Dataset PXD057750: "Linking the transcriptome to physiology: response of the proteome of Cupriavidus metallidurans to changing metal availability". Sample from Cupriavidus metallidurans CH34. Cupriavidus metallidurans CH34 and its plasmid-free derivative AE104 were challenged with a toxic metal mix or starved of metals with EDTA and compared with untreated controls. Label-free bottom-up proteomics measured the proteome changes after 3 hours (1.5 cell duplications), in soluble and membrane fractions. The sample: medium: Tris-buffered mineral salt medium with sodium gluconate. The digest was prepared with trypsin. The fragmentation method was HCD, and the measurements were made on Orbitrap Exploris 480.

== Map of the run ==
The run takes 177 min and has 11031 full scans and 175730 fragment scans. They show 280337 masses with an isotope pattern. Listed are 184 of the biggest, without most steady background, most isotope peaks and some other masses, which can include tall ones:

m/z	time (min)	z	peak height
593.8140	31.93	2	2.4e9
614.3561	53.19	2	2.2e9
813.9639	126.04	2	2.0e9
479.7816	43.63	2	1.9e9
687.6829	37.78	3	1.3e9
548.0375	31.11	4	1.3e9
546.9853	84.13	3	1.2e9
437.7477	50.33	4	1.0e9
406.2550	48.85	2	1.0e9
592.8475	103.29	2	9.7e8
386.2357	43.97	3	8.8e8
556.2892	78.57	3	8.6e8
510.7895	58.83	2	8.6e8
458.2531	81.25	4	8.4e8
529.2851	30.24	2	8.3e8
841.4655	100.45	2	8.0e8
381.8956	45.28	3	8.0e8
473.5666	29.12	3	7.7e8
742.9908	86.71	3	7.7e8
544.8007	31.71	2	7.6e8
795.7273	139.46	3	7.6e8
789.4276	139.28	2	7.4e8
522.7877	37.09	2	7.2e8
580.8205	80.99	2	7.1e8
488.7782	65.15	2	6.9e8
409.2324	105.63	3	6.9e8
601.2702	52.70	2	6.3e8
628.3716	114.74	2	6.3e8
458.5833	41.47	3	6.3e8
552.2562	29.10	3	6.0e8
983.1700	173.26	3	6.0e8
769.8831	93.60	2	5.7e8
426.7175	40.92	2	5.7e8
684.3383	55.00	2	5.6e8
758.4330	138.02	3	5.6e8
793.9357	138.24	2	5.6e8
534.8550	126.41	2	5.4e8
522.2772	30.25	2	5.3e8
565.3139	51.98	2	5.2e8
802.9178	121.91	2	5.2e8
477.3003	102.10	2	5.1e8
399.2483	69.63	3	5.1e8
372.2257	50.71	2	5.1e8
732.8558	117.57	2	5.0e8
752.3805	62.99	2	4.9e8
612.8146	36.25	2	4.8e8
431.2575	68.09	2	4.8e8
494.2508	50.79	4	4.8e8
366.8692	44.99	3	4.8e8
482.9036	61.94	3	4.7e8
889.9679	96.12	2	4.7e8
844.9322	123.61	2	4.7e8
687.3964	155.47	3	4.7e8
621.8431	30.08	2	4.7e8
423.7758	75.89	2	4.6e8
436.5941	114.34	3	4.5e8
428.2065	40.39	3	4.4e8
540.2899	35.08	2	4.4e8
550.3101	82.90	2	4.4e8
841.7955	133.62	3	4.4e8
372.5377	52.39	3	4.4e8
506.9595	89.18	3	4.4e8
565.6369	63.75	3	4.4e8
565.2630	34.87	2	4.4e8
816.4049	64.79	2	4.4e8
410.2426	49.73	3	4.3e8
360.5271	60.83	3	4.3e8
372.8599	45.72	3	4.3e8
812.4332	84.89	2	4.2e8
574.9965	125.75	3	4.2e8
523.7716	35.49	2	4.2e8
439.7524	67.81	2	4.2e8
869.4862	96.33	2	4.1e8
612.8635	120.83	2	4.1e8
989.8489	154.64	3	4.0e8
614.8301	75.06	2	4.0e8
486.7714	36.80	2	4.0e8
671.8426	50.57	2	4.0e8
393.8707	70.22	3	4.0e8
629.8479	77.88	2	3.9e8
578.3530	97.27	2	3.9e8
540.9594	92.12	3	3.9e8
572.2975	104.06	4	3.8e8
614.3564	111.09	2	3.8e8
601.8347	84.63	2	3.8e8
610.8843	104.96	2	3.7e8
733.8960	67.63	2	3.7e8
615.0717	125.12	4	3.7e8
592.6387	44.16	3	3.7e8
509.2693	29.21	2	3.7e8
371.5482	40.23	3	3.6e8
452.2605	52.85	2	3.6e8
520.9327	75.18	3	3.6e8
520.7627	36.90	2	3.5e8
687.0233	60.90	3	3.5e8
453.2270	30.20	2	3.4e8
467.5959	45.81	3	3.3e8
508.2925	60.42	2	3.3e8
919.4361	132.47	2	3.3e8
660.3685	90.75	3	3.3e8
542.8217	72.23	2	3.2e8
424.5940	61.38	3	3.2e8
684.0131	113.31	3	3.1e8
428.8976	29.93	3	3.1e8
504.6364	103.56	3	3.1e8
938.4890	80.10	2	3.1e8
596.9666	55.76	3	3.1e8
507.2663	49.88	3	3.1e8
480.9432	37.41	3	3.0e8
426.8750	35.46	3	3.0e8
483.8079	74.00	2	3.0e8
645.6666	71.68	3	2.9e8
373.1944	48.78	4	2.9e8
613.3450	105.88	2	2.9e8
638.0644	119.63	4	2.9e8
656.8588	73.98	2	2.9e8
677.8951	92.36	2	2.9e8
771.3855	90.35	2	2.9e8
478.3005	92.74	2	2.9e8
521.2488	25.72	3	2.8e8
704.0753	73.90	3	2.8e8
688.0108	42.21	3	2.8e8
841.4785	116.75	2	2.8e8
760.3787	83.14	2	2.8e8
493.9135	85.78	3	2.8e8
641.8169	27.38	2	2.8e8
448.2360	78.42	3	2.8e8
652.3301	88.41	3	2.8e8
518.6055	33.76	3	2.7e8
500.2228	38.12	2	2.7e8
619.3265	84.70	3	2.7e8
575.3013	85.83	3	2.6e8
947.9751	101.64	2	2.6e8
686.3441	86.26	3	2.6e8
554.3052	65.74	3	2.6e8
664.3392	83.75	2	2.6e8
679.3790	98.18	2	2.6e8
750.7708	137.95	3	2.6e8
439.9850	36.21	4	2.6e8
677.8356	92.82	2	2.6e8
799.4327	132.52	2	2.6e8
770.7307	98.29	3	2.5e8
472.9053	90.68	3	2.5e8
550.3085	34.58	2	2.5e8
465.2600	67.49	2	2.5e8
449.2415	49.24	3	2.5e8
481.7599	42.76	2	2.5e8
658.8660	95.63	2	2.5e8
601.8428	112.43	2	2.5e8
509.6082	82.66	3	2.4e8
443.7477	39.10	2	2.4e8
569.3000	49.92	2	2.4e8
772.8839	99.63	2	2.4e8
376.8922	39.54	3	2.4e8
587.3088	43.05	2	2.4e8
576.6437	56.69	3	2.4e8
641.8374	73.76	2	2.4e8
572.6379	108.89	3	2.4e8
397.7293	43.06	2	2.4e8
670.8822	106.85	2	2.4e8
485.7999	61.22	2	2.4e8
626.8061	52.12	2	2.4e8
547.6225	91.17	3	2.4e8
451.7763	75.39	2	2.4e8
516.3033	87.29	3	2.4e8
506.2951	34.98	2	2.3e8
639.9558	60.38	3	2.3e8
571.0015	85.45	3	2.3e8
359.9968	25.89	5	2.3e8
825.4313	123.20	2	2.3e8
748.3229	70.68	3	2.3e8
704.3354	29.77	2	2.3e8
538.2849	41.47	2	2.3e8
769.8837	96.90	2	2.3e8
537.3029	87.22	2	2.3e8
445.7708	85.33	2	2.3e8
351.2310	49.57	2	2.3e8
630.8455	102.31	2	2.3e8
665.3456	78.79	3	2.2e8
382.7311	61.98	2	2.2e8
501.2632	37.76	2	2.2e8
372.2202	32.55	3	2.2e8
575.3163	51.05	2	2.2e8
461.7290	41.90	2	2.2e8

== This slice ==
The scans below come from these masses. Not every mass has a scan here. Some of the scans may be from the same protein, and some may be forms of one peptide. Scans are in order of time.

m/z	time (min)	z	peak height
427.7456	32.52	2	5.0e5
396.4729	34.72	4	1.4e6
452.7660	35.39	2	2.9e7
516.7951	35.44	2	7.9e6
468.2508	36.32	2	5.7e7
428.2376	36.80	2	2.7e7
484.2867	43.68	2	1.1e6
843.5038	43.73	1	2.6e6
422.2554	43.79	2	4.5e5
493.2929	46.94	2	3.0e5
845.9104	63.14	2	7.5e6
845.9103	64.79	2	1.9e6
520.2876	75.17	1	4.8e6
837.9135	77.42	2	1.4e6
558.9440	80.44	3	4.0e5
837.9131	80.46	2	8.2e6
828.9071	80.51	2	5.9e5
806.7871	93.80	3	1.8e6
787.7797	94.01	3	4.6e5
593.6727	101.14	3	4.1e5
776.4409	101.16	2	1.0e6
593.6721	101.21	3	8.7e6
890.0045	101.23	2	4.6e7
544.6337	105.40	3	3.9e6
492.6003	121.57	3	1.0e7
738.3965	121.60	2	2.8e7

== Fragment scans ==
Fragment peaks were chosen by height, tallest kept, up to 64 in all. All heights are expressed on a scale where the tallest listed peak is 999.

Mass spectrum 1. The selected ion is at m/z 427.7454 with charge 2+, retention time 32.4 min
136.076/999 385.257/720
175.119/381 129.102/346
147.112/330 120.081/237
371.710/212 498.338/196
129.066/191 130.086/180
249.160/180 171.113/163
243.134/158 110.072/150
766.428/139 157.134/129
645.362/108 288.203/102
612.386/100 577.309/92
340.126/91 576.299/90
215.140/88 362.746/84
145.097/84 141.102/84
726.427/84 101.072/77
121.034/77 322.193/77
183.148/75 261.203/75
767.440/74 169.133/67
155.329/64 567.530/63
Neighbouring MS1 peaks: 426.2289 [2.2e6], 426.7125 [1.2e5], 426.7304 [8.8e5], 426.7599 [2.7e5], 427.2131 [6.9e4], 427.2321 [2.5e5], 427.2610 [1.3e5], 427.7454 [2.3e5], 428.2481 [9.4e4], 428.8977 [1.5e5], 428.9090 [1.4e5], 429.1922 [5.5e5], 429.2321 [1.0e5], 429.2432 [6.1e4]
Suggested sequence: AGNNLPIR (high)
Source protein: Large ribosomal subunit protein uL2 (rplB, Q1LI40)
Assignments: 175.12 y1, 288.20 y2, 385.26 y3, 498.34 y4, 612.39 y5, 726.43 y6, 129.07 b2, 766.43 y7-NH3, 340.13 b4-NH3, 101.07 a2

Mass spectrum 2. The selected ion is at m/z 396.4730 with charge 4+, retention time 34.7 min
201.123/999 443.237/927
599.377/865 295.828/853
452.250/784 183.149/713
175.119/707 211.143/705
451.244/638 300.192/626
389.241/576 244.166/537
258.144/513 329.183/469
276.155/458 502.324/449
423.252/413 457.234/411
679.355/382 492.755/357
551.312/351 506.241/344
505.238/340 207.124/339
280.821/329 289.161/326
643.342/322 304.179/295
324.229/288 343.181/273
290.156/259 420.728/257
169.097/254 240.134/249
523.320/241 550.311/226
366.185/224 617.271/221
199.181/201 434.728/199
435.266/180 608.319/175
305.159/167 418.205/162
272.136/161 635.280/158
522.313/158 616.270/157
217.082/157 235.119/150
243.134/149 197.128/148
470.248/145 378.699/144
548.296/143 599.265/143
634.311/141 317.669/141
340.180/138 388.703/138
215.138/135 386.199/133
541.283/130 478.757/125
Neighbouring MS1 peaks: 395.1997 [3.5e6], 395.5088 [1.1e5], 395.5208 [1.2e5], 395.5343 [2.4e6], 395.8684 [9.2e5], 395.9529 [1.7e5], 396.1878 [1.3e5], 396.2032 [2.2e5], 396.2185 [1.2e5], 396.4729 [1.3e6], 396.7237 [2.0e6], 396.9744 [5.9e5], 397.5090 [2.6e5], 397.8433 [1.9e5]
Suggested sequence: DLHK(cam)GAPHAPLLEK (low) or DLH(cam)KGAPHAPLLEK (very low) or (cam)-DLHKGAPHAPLLEK (very low)
Source protein: Large ribosomal subunit protein uL2 (rplB, Q1LI40), if the peptide is right
Assignments (top candidate): 276.16 y2, 389.24 y3, 502.32 y4, 599.38 y5, 300.19 y5 2+, 452.25 y12 3+, 608.32 b5, 679.36 b6, 340.18 b6 2+, 388.70 b7 2+, 457.23 b8 2+, 305.16 b8 3+, 492.76 b9 2+, 541.28 b10 2+, 258.14 y2-H2O, 201.12 a2, 324.23 int PLL, 451.24 int HK(cam)GA

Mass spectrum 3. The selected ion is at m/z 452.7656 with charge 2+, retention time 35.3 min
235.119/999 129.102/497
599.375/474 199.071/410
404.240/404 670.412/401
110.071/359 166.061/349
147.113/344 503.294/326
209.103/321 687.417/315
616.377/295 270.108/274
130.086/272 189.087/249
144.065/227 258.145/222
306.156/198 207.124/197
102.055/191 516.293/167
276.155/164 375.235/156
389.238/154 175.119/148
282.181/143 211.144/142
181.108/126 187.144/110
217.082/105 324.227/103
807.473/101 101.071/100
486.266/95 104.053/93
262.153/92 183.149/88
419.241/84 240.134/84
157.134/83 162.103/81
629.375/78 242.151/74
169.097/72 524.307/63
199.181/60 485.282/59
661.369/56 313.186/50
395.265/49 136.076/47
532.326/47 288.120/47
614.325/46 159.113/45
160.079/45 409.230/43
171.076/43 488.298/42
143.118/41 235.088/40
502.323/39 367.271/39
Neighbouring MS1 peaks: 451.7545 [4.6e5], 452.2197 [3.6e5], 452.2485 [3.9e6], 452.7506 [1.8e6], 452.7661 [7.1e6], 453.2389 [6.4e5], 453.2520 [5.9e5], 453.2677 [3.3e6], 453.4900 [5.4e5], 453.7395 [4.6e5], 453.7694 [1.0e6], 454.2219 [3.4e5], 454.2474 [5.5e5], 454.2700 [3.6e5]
Suggested sequence: PHAPLLEK (high)
Source protein: Large ribosomal subunit protein uL2 (rplB, Q1LI40)
Assignments: 147.11 y1, 276.16 y2, 389.24 y3, 502.32 y4, 599.38 y5, 670.41 y6, 807.47 y7, 404.24 y7 2+, 235.12 b2, 306.16 b3, 516.29 b5, 629.38 b6, 129.10 y1-H2O, 130.09 y1-NH3, 258.15 y2-H2O, 207.12 a2, 488.30 a5, 169.10 int AP, 181.11 int HA-CO, 183.15 int PL-CO, 209.10 int HA, 211.14 int PL, 282.18 int APL, 324.23 int PLL, 395.27 int APLL, 419.24 int HAPL, 102.06 immonium E, 110.07 immonium H

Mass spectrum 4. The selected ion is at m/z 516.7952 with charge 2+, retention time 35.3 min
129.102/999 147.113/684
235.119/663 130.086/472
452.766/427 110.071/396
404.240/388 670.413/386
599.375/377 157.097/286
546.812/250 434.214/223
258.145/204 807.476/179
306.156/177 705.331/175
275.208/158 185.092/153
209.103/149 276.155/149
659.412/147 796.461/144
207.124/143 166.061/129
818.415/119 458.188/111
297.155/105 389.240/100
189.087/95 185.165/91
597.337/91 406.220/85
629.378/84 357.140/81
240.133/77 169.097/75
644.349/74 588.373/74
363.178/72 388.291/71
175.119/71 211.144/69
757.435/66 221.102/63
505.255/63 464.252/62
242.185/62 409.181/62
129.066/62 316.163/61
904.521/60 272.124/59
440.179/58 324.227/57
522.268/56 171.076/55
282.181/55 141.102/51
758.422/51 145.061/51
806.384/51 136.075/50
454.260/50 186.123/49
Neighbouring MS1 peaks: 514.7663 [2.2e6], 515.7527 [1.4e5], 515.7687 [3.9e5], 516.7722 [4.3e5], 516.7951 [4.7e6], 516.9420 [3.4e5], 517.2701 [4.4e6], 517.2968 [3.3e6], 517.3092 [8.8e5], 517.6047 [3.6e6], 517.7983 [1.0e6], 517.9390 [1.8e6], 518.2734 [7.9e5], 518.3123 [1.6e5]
Relative to scan 3, the neutral mass is about 128.06 Da heavier. Recurring here: scan 3's y1, y2, y3, y5, y6, y7 and y7 2+. Shifted by that mass: that scan's b2 to 363.18 (b4 here), b3 to 434.21 (b5 here), b5 to 644.35 (b7 here), b6 to 757.44 (b8 here).
Suggested sequence: GAPHAPLLEK (high)
Source protein: Large ribosomal subunit protein uL2 (rplB, Q1LI40)
Assignments: 147.11 y1, 276.16 y2, 389.24 y3, 599.38 y5, 670.41 y6, 807.48 y7, 404.24 y7 2+, 904.52 y8, 452.77 y8 2+, 129.07 b2, 363.18 b4, 434.21 b5, 644.35 b7, 757.44 b8, 129.10 y1-H2O, 130.09 y1-NH3, 258.15 y2-H2O, 406.22 a5, 141.10 int AP-CO, 169.10 int AP, 207.12 int PH-CO, 209.10 int HA, 211.14 int PL, 235.12 int PH, 282.18 int APL, 306.16 int APH, 324.23 int PLL, 629.38 int PHAPLL, 110.07 immonium H

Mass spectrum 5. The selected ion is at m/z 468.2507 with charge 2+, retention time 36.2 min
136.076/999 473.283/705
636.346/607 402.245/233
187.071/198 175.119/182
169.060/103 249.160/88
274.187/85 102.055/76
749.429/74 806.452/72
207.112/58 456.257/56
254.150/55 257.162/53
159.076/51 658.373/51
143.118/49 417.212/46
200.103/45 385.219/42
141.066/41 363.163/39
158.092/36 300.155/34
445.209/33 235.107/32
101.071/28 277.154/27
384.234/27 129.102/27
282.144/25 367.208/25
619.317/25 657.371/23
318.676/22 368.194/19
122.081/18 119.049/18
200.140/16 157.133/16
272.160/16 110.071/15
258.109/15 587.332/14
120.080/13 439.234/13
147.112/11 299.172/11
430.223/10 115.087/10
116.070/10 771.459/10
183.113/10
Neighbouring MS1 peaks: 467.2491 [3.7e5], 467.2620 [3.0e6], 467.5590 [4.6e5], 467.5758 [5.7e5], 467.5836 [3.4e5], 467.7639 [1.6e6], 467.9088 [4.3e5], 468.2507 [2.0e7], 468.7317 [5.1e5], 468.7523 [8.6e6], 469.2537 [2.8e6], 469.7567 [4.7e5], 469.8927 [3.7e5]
Suggested sequence: EGLYAQVR (high)
Source protein: Large ribosomal subunit protein uL2 (rplB, Q1LI40)
Assignments: 175.12 y1, 274.19 y2, 402.25 y3, 473.28 y4, 636.35 y5, 318.68 y5 2+, 749.43 y6, 806.45 y7, 187.07 b2, 300.16 b3, 158.09 y1-NH3, 257.16 y2-NH3, 384.23 y3-H2O, 385.22 y3-NH3, 456.26 y4-NH3, 619.32 y5-NH3, 169.06 b2-H2O, 282.14 b3-H2O, 445.21 b4-H2O, 102.06 a1, 159.08 a2, 272.16 a3, 200.10 int AQ, 207.11 int YA-CO, 235.11 int YA, 249.16 int LY-CO, 277.15 int LY, 299.17 int AQV, 363.16 int YAQ, 101.07 immonium Q, 136.08 immonium Y

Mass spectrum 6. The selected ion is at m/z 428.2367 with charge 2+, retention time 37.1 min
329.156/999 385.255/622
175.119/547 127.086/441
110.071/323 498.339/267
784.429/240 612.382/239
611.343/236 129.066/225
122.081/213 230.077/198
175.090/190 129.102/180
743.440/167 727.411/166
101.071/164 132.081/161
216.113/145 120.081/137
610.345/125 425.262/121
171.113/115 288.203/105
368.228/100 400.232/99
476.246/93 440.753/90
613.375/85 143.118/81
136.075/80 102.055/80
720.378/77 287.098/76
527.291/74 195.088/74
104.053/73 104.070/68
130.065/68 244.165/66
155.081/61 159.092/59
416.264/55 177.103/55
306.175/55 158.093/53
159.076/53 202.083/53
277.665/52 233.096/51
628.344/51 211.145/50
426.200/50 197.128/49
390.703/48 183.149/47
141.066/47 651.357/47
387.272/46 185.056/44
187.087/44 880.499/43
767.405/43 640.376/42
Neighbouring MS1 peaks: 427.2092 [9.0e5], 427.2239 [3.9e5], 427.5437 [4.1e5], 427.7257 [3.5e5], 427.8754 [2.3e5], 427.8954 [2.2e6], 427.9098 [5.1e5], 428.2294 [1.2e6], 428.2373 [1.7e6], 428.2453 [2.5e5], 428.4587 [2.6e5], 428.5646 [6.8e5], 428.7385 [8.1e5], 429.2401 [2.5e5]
Against scan 1, the neutral mass is about 0.98 Da heavier. Shared peaks include that scan's b2, y1, y2, y3, y4 and y5. Moved by the same mass: scan 1's y6 to 727.41.
Suggested sequence: AGN(deam)NLPIR (fairly high) or AGNN(deam)LPIR (very low)
Source protein: Large ribosomal subunit protein uL2 (rplB, Q1LI40)
Assignments (top candidate): 175.12 y1, 288.20 y2, 385.26 y3, 498.34 y4, 612.38 y5, 727.41 y6, 784.43 y7, 129.07 b2, 158.09 y1-NH3, 368.23 y3-NH3, 767.41 y7-NH3, 101.07 a2, 287.10 int GN(deam)N

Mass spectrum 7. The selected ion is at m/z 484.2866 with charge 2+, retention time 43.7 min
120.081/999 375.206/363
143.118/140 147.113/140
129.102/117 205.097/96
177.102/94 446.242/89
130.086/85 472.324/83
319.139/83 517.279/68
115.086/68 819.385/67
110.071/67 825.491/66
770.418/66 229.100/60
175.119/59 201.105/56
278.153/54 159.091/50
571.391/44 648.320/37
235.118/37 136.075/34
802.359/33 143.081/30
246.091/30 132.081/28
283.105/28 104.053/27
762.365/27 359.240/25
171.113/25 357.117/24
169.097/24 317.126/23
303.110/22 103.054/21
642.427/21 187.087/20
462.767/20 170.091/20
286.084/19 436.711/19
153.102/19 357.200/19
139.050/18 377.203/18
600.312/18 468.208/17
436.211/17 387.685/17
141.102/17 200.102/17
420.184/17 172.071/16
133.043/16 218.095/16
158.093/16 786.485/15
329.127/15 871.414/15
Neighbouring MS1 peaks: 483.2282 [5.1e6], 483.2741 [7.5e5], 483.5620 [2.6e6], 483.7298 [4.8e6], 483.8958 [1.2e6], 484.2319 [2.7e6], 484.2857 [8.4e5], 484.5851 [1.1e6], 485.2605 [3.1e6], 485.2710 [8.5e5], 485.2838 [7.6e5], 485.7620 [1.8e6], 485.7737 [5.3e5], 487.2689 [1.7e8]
Suggested sequence: AAGGS(-h2o)AVLLAR (low)
Source protein: Large ribosomal subunit protein uL2 (rplB, Q1LI40), if the peptide is right
Assignments: 175.12 y1, 359.24 y3, 472.32 y4, 571.39 y5, 642.43 y6, 825.49 y9, 143.08 b2, 200.10 b3, 158.09 y1-NH3, 115.09 a2

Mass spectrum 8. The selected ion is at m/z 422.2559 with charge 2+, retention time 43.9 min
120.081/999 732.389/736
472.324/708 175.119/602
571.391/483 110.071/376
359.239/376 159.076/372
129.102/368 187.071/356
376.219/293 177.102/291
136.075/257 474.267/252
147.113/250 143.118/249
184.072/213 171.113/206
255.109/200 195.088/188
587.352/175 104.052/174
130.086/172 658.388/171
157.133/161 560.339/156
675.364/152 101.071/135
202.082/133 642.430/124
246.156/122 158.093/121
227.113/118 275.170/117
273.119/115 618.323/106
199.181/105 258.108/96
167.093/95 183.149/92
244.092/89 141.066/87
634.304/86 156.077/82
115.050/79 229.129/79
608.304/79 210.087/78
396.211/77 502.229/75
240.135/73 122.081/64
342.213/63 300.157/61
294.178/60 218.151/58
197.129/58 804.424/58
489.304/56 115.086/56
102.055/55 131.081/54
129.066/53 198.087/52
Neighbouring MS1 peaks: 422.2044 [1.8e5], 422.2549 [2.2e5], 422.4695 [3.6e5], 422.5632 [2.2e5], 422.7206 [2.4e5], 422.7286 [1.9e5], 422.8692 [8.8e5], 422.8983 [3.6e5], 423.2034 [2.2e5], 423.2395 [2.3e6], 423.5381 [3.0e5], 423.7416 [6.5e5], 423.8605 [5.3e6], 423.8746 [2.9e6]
Suggested sequence: GGSAVLLAR (high)
Source protein: Large ribosomal subunit protein uL2 (rplB, Q1LI40)
Assignments: 175.12 y1, 246.16 y2, 359.24 y3, 472.32 y4, 571.39 y5, 642.43 y6, 115.05 b2, 202.08 b3, 273.12 b4, 158.09 y1-NH3, 229.13 y2-NH3, 342.21 y3-NH3, 184.07 b3-H2O, 255.11 b4-H2O

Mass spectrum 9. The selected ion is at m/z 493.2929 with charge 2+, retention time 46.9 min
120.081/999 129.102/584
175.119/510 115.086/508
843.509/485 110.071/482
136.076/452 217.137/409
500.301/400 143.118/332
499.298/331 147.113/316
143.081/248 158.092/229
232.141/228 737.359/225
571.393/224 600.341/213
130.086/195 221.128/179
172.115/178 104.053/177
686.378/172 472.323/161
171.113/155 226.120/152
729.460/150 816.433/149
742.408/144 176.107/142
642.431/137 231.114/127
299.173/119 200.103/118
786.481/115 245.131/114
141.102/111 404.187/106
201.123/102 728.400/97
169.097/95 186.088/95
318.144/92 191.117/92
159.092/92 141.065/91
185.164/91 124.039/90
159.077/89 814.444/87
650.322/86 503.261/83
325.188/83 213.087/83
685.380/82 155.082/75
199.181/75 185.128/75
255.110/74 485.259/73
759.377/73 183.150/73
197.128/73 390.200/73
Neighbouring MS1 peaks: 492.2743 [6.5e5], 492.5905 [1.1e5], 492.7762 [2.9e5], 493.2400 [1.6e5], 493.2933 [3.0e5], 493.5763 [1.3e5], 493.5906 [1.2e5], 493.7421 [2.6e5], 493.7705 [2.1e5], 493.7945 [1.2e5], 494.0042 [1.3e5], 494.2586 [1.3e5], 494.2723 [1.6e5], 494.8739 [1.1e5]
Compared with scan 8, the neutral mass is about 142.07 Da heavier. Shared peaks include scan 8's y1, y4, y5 and y6.
Suggested sequence: AAGGSAVLLAR (high)
Source protein: Large ribosomal subunit protein uL2 (rplB, Q1LI40)
Assignments: 175.12 y1, 472.32 y4, 571.39 y5, 642.43 y6, 729.46 y7, 786.48 y8, 843.51 y9, 143.08 b2, 200.10 b3, 158.09 y1-NH3, 115.09 a2, 186.09 int AGG

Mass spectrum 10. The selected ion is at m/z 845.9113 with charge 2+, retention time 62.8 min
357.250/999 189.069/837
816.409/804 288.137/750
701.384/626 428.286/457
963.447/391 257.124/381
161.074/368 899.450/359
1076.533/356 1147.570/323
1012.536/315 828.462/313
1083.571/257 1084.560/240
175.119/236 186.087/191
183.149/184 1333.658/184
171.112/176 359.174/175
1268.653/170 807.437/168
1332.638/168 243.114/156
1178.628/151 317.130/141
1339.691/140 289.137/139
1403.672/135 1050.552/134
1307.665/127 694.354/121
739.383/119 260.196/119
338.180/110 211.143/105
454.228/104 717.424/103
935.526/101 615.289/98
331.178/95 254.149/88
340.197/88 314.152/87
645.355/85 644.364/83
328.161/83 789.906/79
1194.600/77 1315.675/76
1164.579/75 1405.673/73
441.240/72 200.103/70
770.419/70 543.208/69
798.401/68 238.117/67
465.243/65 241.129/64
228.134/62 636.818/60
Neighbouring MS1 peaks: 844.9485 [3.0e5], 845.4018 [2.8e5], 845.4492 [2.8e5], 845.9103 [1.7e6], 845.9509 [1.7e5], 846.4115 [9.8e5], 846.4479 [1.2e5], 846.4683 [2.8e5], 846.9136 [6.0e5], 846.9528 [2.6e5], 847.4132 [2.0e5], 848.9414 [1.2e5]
Suggested sequence: GMVAGQALM(ox)N(deam)GSEAPIK (high)
Source protein: Large ribosomal subunit protein uL2 (rplB, Q1LI40)
Assignments: 260.20 y2, 357.25 y3, 428.29 y4, 644.36 y6, 701.38 y7, 816.41 y8, 963.45 y9, 1076.53 y10, 1147.57 y11, 1332.64 y13, 1403.67 y14, 189.07 b2, 288.14 b3, 359.17 b4, 615.29 b7, 798.40 y8-H2O, 899.45 y9-CH4SO, 1012.54 y10-CH4SO, 1083.57 y11-CH4SO, 1268.65 y13-CH4SO, 1339.69 y14-CH4SO, 161.07 a2, 331.18 a4, 171.11 int VA, 183.15 int PI-CO, 186.09 int GQ, 200.10 int QA, 211.14 int PI, 228.13 int VAG, 257.12 int AGQ, 328.16 int AGQA

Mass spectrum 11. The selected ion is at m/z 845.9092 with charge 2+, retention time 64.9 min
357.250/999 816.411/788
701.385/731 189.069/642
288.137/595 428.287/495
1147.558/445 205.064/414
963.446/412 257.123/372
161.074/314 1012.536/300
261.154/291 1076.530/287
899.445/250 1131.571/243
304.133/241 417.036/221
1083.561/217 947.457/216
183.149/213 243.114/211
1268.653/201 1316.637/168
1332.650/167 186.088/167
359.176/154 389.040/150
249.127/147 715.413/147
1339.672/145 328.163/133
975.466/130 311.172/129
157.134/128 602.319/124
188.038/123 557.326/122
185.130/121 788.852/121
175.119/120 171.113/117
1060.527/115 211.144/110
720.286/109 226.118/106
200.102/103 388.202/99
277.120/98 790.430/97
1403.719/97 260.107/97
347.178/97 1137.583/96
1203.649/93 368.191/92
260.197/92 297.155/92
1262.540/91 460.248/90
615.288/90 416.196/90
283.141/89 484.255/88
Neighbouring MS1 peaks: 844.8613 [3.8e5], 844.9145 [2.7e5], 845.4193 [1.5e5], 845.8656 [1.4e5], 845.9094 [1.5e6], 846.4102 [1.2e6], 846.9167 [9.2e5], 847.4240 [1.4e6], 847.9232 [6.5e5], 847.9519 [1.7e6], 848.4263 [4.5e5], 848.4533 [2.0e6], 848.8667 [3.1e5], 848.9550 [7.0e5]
Same precursor as scan 10, but 2 min later. Recurring here: scan 10's y3, y4, y7, y8, y9, y10, y11 and y13.
Suggested sequence: GMVAGQALM(ox)N(deam)GSEAPIK (high)
Source protein: Large ribosomal subunit protein uL2 (rplB, Q1LI40)
Assignments: 260.20 y2, 357.25 y3, 428.29 y4, 557.33 y5, 701.39 y7, 816.41 y8, 963.45 y9, 1076.53 y10, 1147.56 y11, 1332.65 y13, 189.07 b2, 288.14 b3, 359.18 b4, 416.20 b5, 615.29 b7, 899.45 y9-CH4SO, 1012.54 y10-CH4SO, 1083.56 y11-CH4SO, 1268.65 y13-CH4SO, 161.07 a2, 388.20 a5, 157.13 int AL-CO, 171.11 int VA, 183.15 int PI-CO, 185.13 int AL, 186.09 int GQ, 200.10 int QA, 211.14 int PI, 257.12 int AGQ, 328.16 int AGQA

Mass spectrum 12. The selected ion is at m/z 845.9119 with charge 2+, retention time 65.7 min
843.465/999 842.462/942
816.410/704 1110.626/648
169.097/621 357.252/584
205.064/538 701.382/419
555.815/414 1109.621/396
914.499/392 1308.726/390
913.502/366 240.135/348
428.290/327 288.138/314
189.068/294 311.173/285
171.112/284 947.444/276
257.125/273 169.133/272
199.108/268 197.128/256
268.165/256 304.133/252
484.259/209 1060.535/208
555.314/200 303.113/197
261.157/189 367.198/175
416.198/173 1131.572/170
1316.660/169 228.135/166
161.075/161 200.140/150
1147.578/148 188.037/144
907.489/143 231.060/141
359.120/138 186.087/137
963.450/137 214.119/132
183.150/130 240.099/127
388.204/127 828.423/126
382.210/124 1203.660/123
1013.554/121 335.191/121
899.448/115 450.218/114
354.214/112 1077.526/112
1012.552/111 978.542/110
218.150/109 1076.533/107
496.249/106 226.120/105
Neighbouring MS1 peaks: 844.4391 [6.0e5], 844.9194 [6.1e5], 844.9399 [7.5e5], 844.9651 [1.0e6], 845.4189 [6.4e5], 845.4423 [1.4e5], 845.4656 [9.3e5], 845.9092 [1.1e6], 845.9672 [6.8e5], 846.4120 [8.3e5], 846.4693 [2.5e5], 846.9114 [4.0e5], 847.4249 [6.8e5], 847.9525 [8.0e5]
Same precursor as scan 10, but 3 min later. A modification may sit on another residue here, which would move the fragments between the two sites. Recurring here: that scan's y3, y4, y7 and y8.
Suggested sequence: GM(ox)VAGQALMN(deam)GSEAPIK (high)
Source protein: Large ribosomal subunit protein uL2 (rplB, Q1LI40)
Assignments: 357.25 y3, 428.29 y4, 701.38 y7, 816.41 y8, 947.44 y9, 1060.54 y10, 1131.57 y11, 1316.66 y13, 205.06 b2, 304.13 b3, 240.14 b3-CH4SO, 311.17 b4-CH4SO, 496.25 b6-CH4SO, 228.14 int VAG, 257.13 int AGQ

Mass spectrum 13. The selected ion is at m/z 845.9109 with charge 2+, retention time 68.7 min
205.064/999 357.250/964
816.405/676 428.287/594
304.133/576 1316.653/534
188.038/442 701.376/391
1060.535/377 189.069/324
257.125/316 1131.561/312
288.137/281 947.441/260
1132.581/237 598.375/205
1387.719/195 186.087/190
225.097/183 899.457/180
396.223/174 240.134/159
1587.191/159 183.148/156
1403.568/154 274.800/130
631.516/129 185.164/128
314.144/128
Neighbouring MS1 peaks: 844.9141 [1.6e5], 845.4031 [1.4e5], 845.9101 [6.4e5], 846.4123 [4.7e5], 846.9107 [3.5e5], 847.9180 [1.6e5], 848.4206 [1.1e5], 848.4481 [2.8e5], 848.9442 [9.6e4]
The same precursor as scan 10, but 6 min later. A modification may sit on another residue here, which would move the fragments between the two sites. The peaks in common include that scan's y3, y4 and y8.
Suggested sequence: GM(ox)VAGQALMN(deam)GSEAPIK (high)
Source protein: Large ribosomal subunit protein uL2 (rplB, Q1LI40)
Assignments: 357.25 y3, 428.29 y4, 816.41 y8, 1060.54 y10, 1316.65 y13, 205.06 b2, 304.13 b3, 240.13 b3-CH4SO, 186.09 int GQ, 257.13 int AGQ

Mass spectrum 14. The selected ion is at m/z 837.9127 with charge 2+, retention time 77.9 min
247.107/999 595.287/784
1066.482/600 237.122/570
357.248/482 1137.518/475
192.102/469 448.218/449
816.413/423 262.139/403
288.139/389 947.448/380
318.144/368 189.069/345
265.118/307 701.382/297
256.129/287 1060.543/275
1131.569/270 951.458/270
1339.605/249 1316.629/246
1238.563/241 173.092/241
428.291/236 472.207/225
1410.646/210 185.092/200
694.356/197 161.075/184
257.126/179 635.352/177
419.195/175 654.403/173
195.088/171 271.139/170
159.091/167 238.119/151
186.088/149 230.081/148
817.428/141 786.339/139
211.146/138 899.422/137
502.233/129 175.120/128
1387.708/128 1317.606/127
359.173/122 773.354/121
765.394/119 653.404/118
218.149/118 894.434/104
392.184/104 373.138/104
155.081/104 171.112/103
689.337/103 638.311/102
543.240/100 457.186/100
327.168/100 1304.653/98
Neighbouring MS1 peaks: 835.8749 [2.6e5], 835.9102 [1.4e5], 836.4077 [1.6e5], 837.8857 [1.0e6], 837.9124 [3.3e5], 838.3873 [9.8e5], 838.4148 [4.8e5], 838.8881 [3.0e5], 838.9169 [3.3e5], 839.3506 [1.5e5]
Relative to scan 11, the neutral mass is about 15.99 Da lighter. Shared peaks include that scan's b2, b3, b4, y3, y4, y7 and y8. Moved by the same mass: that scan's y9 to 947.45, y10 to 1060.54, y11 to 1131.57, y13 to 1316.63.
Suggested sequence: GMVAGQALMN(deam)GSEAPIK (high)
Source protein: Large ribosomal subunit protein uL2 (rplB, Q1LI40)
Assignments: 357.25 y3, 428.29 y4, 701.38 y7, 816.41 y8, 947.45 y9, 1060.54 y10, 1131.57 y11, 1316.63 y13, 1387.71 y14, 694.36 y14 2+, 189.07 b2, 288.14 b3, 359.17 b4, 161.08 a2, 257.13 int AGQ

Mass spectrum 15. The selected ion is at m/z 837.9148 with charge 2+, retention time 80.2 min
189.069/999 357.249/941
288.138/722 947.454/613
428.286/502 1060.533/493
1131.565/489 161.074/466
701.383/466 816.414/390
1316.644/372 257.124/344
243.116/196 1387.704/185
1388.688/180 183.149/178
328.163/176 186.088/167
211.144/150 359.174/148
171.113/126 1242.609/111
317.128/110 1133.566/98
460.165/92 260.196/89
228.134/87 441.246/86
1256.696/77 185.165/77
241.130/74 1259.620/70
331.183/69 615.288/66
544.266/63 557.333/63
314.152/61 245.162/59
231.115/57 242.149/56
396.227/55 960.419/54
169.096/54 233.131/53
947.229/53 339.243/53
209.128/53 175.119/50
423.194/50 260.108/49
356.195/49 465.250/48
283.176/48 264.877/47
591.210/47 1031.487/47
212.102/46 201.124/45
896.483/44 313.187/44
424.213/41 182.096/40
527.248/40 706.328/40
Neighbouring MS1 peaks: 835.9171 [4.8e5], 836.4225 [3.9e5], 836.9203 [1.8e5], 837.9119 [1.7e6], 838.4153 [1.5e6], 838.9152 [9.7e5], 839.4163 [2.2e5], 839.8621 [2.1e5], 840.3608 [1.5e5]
The same precursor as scan 14, but 2 min later. Shared peaks include scan 14's y4, y7, y8, y9, y10, y11, y13 and y14.
Suggested sequence: GMVAGQALMN(deam)GSEAPIK (high)
Source protein: Large ribosomal subunit protein uL2 (rplB, Q1LI40)
Assignments: 260.20 y2, 357.25 y3, 428.29 y4, 557.33 y5, 701.38 y7, 816.41 y8, 947.45 y9, 1060.53 y10, 1131.57 y11, 1259.62 y12, 1316.64 y13, 1387.70 y14, 189.07 b2, 288.14 b3, 359.17 b4, 615.29 b7, 1242.61 y12-NH3, 161.07 a2, 169.10 int AP, 171.11 int VA, 183.15 int PI-CO, 186.09 int GQ, 211.14 int PI, 228.13 int VAG, 231.12 int MV, 257.12 int AGQ, 313.19 int QAL, 328.16 int AGQA, 356.20 int VAGQ

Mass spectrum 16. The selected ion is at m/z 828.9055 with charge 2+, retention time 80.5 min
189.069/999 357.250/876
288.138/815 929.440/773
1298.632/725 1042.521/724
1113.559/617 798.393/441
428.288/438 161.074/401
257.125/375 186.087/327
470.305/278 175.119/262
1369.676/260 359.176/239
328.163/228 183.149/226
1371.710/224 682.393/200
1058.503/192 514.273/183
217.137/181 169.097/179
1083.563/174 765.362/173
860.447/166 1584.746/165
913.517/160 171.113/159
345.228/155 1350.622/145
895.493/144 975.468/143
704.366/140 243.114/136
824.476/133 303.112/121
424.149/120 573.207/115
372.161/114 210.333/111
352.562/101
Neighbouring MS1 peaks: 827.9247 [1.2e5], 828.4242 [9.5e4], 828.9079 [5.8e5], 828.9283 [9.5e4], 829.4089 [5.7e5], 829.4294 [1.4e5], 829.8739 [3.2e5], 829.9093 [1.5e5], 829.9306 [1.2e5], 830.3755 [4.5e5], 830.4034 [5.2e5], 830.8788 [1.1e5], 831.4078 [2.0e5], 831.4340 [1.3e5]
Relative to scan 14, this peptide measures about 18.01 Da lighter. The peaks in common include that scan's b2, b3, b4, y3 and y4. Shifted by that mass: scan 14's y8 to 798.39, y9 to 929.44, y10 to 1042.52, y11 to 1113.56, y13 to 1298.63.
Suggested sequence: GMVAGQALMN(-nh3)GSEAPIK (medium)
Source protein: Large ribosomal subunit protein uL2 (rplB, Q1LI40), if the peptide is right
Assignments: 357.25 y3, 428.29 y4, 798.39 y8, 929.44 y9, 1042.52 y10, 1113.56 y11, 1298.63 y13, 1369.68 y14, 189.07 b2, 288.14 b3, 359.18 b4, 161.07 a2, 169.10 int AP, 171.11 int VA, 186.09 int GQ, 257.13 int AGQ, 328.16 int AGQA

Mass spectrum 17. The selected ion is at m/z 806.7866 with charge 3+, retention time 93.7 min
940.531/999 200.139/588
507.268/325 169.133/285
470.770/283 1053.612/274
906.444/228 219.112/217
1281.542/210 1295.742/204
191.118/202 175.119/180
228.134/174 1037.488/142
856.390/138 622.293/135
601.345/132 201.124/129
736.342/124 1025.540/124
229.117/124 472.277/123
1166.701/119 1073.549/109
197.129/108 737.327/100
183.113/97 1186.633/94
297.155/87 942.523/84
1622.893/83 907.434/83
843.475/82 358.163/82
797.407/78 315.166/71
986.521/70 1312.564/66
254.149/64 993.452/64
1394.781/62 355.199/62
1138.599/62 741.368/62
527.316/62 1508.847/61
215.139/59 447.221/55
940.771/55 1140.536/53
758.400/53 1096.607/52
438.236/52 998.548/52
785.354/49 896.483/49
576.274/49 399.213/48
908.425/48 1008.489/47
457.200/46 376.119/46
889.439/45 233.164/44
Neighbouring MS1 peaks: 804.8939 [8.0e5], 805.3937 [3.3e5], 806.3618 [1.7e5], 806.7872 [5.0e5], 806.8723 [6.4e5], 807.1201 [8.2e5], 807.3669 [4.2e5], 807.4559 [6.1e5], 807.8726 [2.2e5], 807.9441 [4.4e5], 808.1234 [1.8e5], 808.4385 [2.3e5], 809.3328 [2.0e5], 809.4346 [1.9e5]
Suggested sequence: NIPVGTTINNVEILPGK(cam)GAQVAR (low)
Source protein: Large ribosomal subunit protein uL2 (rplB, Q1LI40), if the peptide is right
Assignments: 175.12 y1, 601.35 y6, 843.48 y8, 940.53 y9, 470.77 y9 2+, 1053.61 y10, 527.32 y10 2+, 1166.70 y11, 1295.74 y12, 1508.85 y14, 1622.89 y15, 228.13 b2, 200.14 a2, 254.15 int PVG, 355.20 int PVGT, 457.20 int NNVE

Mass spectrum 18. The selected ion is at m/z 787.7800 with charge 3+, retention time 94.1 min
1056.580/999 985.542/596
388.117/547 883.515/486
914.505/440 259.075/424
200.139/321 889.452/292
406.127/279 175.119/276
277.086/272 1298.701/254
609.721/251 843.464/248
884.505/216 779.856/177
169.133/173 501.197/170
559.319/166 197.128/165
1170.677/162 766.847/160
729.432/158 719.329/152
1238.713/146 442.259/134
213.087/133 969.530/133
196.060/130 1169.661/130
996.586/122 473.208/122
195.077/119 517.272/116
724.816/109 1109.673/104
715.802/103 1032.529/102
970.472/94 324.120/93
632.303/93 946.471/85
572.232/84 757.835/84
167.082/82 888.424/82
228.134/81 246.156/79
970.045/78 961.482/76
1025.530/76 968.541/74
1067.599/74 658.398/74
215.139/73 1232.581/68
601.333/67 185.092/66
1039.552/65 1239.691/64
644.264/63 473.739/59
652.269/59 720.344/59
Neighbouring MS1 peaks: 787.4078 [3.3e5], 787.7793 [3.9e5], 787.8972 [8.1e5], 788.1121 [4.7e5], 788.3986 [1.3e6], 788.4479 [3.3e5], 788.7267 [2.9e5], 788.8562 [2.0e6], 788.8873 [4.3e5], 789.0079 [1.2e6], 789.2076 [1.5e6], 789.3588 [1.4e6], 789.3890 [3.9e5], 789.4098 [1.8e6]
Suggested sequence: NIPVGTTINNVEILPGKGAQVAR (fairly high)
Source protein: Large ribosomal subunit protein uL2 (rplB, Q1LI40)
Assignments: 175.12 y1, 246.16 y2, 601.33 y6, 729.43 y7, 883.52 y9, 442.26 y9 2+, 996.59 y10, 1109.67 y11, 1238.71 y12, 969.53 y19 2+, 1067.60 y21 2+, 228.13 b2, 200.14 a2

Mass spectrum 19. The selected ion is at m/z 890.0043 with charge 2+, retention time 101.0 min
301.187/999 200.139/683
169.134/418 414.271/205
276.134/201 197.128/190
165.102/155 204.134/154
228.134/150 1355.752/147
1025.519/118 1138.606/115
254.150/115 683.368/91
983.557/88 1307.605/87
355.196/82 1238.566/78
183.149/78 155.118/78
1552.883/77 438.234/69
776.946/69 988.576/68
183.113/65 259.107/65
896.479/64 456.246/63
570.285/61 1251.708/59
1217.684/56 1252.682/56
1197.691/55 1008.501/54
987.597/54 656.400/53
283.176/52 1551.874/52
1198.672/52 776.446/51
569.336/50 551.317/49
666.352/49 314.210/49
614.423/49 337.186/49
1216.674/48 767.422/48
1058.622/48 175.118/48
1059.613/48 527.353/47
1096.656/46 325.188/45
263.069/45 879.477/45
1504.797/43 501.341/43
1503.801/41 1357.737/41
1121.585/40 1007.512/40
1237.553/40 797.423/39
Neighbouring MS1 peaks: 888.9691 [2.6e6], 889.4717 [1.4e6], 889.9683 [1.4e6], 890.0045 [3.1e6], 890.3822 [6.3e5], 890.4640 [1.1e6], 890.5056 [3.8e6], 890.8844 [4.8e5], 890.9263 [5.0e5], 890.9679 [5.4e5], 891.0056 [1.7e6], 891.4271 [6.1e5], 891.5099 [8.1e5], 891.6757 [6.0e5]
Against scan 18, this peptide measures about 582.32 Da lighter. Shared peaks include scan 18's b2. Shifted by that mass, divided by the ion's charge: that scan's y9 to 301.19 (y3 here), y10 to 414.27 (y4 here), y11 to 527.35 (y5 here), y12 to 656.40 (y6 here), y21 2+ to 776.45 (y15 2+ here).
Suggested sequence: NIPVGTTINNVEILPGK (high)
Source protein: Large ribosomal subunit protein uL2 (rplB, Q1LI40)
Assignments: 204.13 y2, 301.19 y3, 414.27 y4, 527.35 y5, 656.40 y6, 983.56 y9, 1096.66 y10, 1197.69 y11, 1355.75 y13, 1551.87 y15, 776.45 y15 2+, 228.13 b2, 325.19 b3, 683.37 b7, 283.18 y3-H2O, 767.42 y15-H2O 2+, 666.35 b7-NH3, 1007.51 b10-NH3, 200.14 a2, 169.13 int PV-CO, 197.13 int PV, 254.15 int PVG, 355.20 int PVGT, 456.25 int NVEI, 776.95 y15 2+ 13C, 1552.88 y15 13C

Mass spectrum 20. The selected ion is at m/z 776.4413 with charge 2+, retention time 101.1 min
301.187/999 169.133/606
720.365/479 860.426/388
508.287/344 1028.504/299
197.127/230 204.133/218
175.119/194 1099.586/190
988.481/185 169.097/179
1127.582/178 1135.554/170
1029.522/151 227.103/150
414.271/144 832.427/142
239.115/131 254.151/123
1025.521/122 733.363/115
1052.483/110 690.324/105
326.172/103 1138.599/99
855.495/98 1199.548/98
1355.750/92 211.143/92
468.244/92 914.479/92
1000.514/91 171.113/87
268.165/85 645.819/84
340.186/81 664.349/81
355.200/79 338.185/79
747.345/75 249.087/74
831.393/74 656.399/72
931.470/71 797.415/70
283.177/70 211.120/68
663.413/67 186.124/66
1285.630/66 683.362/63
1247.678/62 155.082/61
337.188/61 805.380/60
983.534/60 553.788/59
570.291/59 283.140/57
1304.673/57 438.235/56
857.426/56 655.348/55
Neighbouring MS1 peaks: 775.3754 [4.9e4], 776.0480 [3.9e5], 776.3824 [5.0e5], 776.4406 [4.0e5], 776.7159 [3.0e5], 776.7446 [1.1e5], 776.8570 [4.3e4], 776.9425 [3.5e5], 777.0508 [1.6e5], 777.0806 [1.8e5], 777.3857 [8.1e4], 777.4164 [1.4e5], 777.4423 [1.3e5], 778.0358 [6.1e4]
Relative to scan 19, this peptide measures about 227.13 Da lighter. Recurring here: scan 19's y2, y3, y4, y6 and y13.
Suggested sequence: PVGTTINNVEILPGK (high)
Source protein: Large ribosomal subunit protein uL2 (rplB, Q1LI40)
Assignments: 204.13 y2, 301.19 y3, 414.27 y4, 656.40 y6, 983.53 y9, 1355.75 y13, 197.13 b2, 254.15 b3, 355.20 b4, 683.36 b7, 797.42 b8, 1025.52 b10, 1138.60 b11, 186.12 y2-H2O, 283.18 y3-H2O, 337.19 b4-H2O, 438.24 b5-H2O, 169.13 a2, 268.17 int LPG

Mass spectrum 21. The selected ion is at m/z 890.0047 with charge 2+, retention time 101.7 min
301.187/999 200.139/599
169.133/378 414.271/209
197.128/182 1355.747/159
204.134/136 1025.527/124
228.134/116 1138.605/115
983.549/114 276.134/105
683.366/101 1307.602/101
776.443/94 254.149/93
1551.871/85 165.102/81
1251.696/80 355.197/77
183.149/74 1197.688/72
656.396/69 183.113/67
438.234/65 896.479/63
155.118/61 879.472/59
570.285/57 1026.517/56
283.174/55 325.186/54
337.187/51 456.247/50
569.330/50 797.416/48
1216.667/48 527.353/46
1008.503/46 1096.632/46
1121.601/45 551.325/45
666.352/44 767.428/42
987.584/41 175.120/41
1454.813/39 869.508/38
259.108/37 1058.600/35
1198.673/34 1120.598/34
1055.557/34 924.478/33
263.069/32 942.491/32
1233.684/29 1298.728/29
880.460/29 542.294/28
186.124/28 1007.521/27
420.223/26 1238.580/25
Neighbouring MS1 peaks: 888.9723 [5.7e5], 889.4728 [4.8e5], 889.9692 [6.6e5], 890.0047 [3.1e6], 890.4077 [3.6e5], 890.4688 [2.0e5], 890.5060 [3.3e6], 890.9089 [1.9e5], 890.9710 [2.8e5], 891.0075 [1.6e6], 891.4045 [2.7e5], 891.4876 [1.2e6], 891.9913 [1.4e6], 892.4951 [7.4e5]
Same precursor as scan 19. Shared peaks include that scan's y5, y6, y9, y10, y11, y13, y15 and y15 2+.
Suggested sequence: NIPVGTTINNVEILPGK (high)
Source protein: Large ribosomal subunit protein uL2 (rplB, Q1LI40)
Assignments: 204.13 y2, 301.19 y3, 414.27 y4, 527.35 y5, 656.40 y6, 869.51 y8, 983.55 y9, 1096.63 y10, 1197.69 y11, 1298.73 y12, 1355.75 y13, 1454.81 y14, 1551.87 y15, 776.44 y15 2+, 228.13 b2, 325.19 b3, 683.37 b7, 186.12 y2-H2O, 283.17 y3-H2O, 767.43 y15-H2O 2+, 666.35 b7-NH3, 1007.52 b10-NH3, 200.14 a2, 169.13 int PV-CO, 197.13 int PV, 254.15 int PVG, 355.20 int PVGT, 456.25 int NVEI, 569.33 int PVGTTI

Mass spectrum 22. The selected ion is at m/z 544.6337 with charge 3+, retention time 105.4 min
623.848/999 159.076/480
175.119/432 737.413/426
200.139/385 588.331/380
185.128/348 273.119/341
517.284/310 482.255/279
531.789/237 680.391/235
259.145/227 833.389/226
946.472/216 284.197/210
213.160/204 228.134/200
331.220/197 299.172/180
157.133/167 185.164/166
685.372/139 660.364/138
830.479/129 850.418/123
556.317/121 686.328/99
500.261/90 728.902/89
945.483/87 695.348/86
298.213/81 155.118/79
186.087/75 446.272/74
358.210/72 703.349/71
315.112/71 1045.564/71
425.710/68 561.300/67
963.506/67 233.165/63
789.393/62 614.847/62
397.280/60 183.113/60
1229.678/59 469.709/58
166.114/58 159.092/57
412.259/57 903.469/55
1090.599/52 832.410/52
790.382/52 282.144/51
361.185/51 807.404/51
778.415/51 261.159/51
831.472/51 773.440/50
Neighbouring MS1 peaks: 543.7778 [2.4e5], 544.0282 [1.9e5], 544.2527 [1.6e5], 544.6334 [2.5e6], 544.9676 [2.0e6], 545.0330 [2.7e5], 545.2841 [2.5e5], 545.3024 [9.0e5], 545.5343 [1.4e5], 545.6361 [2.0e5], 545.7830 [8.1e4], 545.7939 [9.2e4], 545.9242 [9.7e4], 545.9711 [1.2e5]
Suggested sequence: SANIALVLFADGERR (high)
Source protein: Large ribosomal subunit protein uL2 (rplB, Q1LI40)
Assignments: 175.12 y1, 331.22 y2, 166.11 y2 2+, 517.28 y4, 259.15 y4 2+, 703.35 y6, 850.42 y7, 425.71 y7 2+, 963.51 y8, 482.26 y8 2+, 531.79 y9 2+, 588.33 y10 2+, 623.85 y11 2+, 680.39 y12 2+, 737.41 y13 2+, 159.08 b2, 273.12 b3, 500.26 y4-NH3, 686.33 y6-NH3, 832.41 y7-H2O, 833.39 y7-NH3, 945.48 y8-H2O, 946.47 y8-NH3, 614.85 y11-H2O 2+, 728.90 y13-NH3 2+, 157.13 int IA-CO, 185.13 int IA, 185.16 int LV-CO, 186.09 int AN, 200.14 int NI-CO, 213.16 int LV, 228.13 int NI, 233.17 int LF-CO, 261.16 int LF, 284.20 int ALV, 298.21 int IAL, 299.17 int ANI, 397.28 int IALV, 412.26 int NIAL

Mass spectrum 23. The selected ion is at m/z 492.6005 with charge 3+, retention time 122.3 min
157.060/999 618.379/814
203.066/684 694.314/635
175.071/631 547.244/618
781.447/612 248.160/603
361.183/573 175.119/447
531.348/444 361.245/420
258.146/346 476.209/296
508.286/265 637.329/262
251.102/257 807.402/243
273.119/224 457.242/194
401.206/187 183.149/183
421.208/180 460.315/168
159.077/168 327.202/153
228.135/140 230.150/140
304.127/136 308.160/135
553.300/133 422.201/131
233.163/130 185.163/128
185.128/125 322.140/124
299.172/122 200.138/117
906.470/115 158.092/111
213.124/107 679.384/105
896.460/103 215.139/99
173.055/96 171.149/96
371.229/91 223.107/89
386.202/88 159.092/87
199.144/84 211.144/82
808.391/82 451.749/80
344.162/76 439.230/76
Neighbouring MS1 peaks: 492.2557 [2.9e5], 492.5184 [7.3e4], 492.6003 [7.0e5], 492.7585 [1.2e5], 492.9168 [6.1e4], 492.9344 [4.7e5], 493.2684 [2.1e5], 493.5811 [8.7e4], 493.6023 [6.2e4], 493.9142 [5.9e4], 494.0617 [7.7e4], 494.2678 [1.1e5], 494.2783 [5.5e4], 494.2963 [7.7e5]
Relative to scan 22, this peptide measures about 156.10 Da lighter. Shared peaks include that scan's b2, b3 and y1. Moved by the same mass: scan 22's y4 to 361.18 (y3 here), y6 to 547.24 (y5 here), y7 to 694.31 (y6 here), y8 to 807.40 (y7 here).
Suggested sequence: SANIALVLFADGER (high)
Source protein: Large ribosomal subunit protein uL2 (rplB, Q1LI40)
Assignments: 175.12 y1, 361.18 y3, 476.21 y4, 547.24 y5, 694.31 y6, 807.40 y7, 906.47 y8, 159.08 b2, 273.12 b3, 386.20 b4, 457.24 b5, 158.09 y1-NH3, 439.23 b5-H2O, 553.30 b6-NH3, 299.17 int ANI

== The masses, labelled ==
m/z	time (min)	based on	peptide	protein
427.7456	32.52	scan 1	AGNNLPIR	rplB
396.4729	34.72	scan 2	DLHK(cam)GAPHAPLLEK (uncertain)	rplB, if the peptide is right
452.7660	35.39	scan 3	PHAPLLEK	rplB
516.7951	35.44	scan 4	GAPHAPLLEK	rplB
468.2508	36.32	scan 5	EGLYAQVR	rplB
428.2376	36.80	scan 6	AGN(deam)NLPIR (site uncertain)	rplB
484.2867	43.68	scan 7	AAGGS(-h2o)AVLLAR (only a guess)	rplB, if the peptide is right
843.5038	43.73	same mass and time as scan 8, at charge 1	GGSAVLLAR	rplB
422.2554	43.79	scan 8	GGSAVLLAR	rplB
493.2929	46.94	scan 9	AAGGSAVLLAR	rplB
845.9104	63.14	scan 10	GMVAGQALM(ox)N(deam)GSEAPIK	rplB
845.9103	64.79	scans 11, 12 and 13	GMVAGQALM(ox)N(deam)GSEAPIK	rplB
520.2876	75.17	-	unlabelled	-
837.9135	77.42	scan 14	GMVAGQALMN(deam)GSEAPIK	rplB
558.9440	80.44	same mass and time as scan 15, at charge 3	GMVAGQALMN(deam)GSEAPIK	rplB
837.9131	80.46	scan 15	GMVAGQALMN(deam)GSEAPIK	rplB
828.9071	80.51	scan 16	GMVAGQALMN(-nh3)GSEAPIK (uncertain)	rplB, if the peptide is right
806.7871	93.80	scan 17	NIPVGTTINNVEILPGK(cam)GAQVAR (only a guess)	rplB, if the peptide is right
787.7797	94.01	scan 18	NIPVGTTINNVEILPGKGAQVAR	rplB
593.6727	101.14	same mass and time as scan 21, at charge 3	NIPVGTTINNVEILPGK	rplB
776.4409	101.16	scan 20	PVGTTINNVEILPGK	rplB
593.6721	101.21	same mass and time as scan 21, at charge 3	NIPVGTTINNVEILPGK	rplB
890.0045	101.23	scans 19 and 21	NIPVGTTINNVEILPGK	rplB
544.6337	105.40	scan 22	SANIALVLFADGERR	rplB
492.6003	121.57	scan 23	SANIALVLFADGER	rplB
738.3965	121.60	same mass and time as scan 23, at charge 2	SANIALVLFADGER	rplB

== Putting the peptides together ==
- Scans 1, 3, 4, 5, 6, 8, 9, 10, 11, 12, 13, 14, 15, 18, 19, 20, 21, 22 and 23: 12 peptides of Large ribosomal subunit protein uL2 (rplB, Q1LI40). These scans cover residues 27-36, 89-103 and 110-176 of its 276 residues. Scans 2, 7, 16 and 17 may belong here too.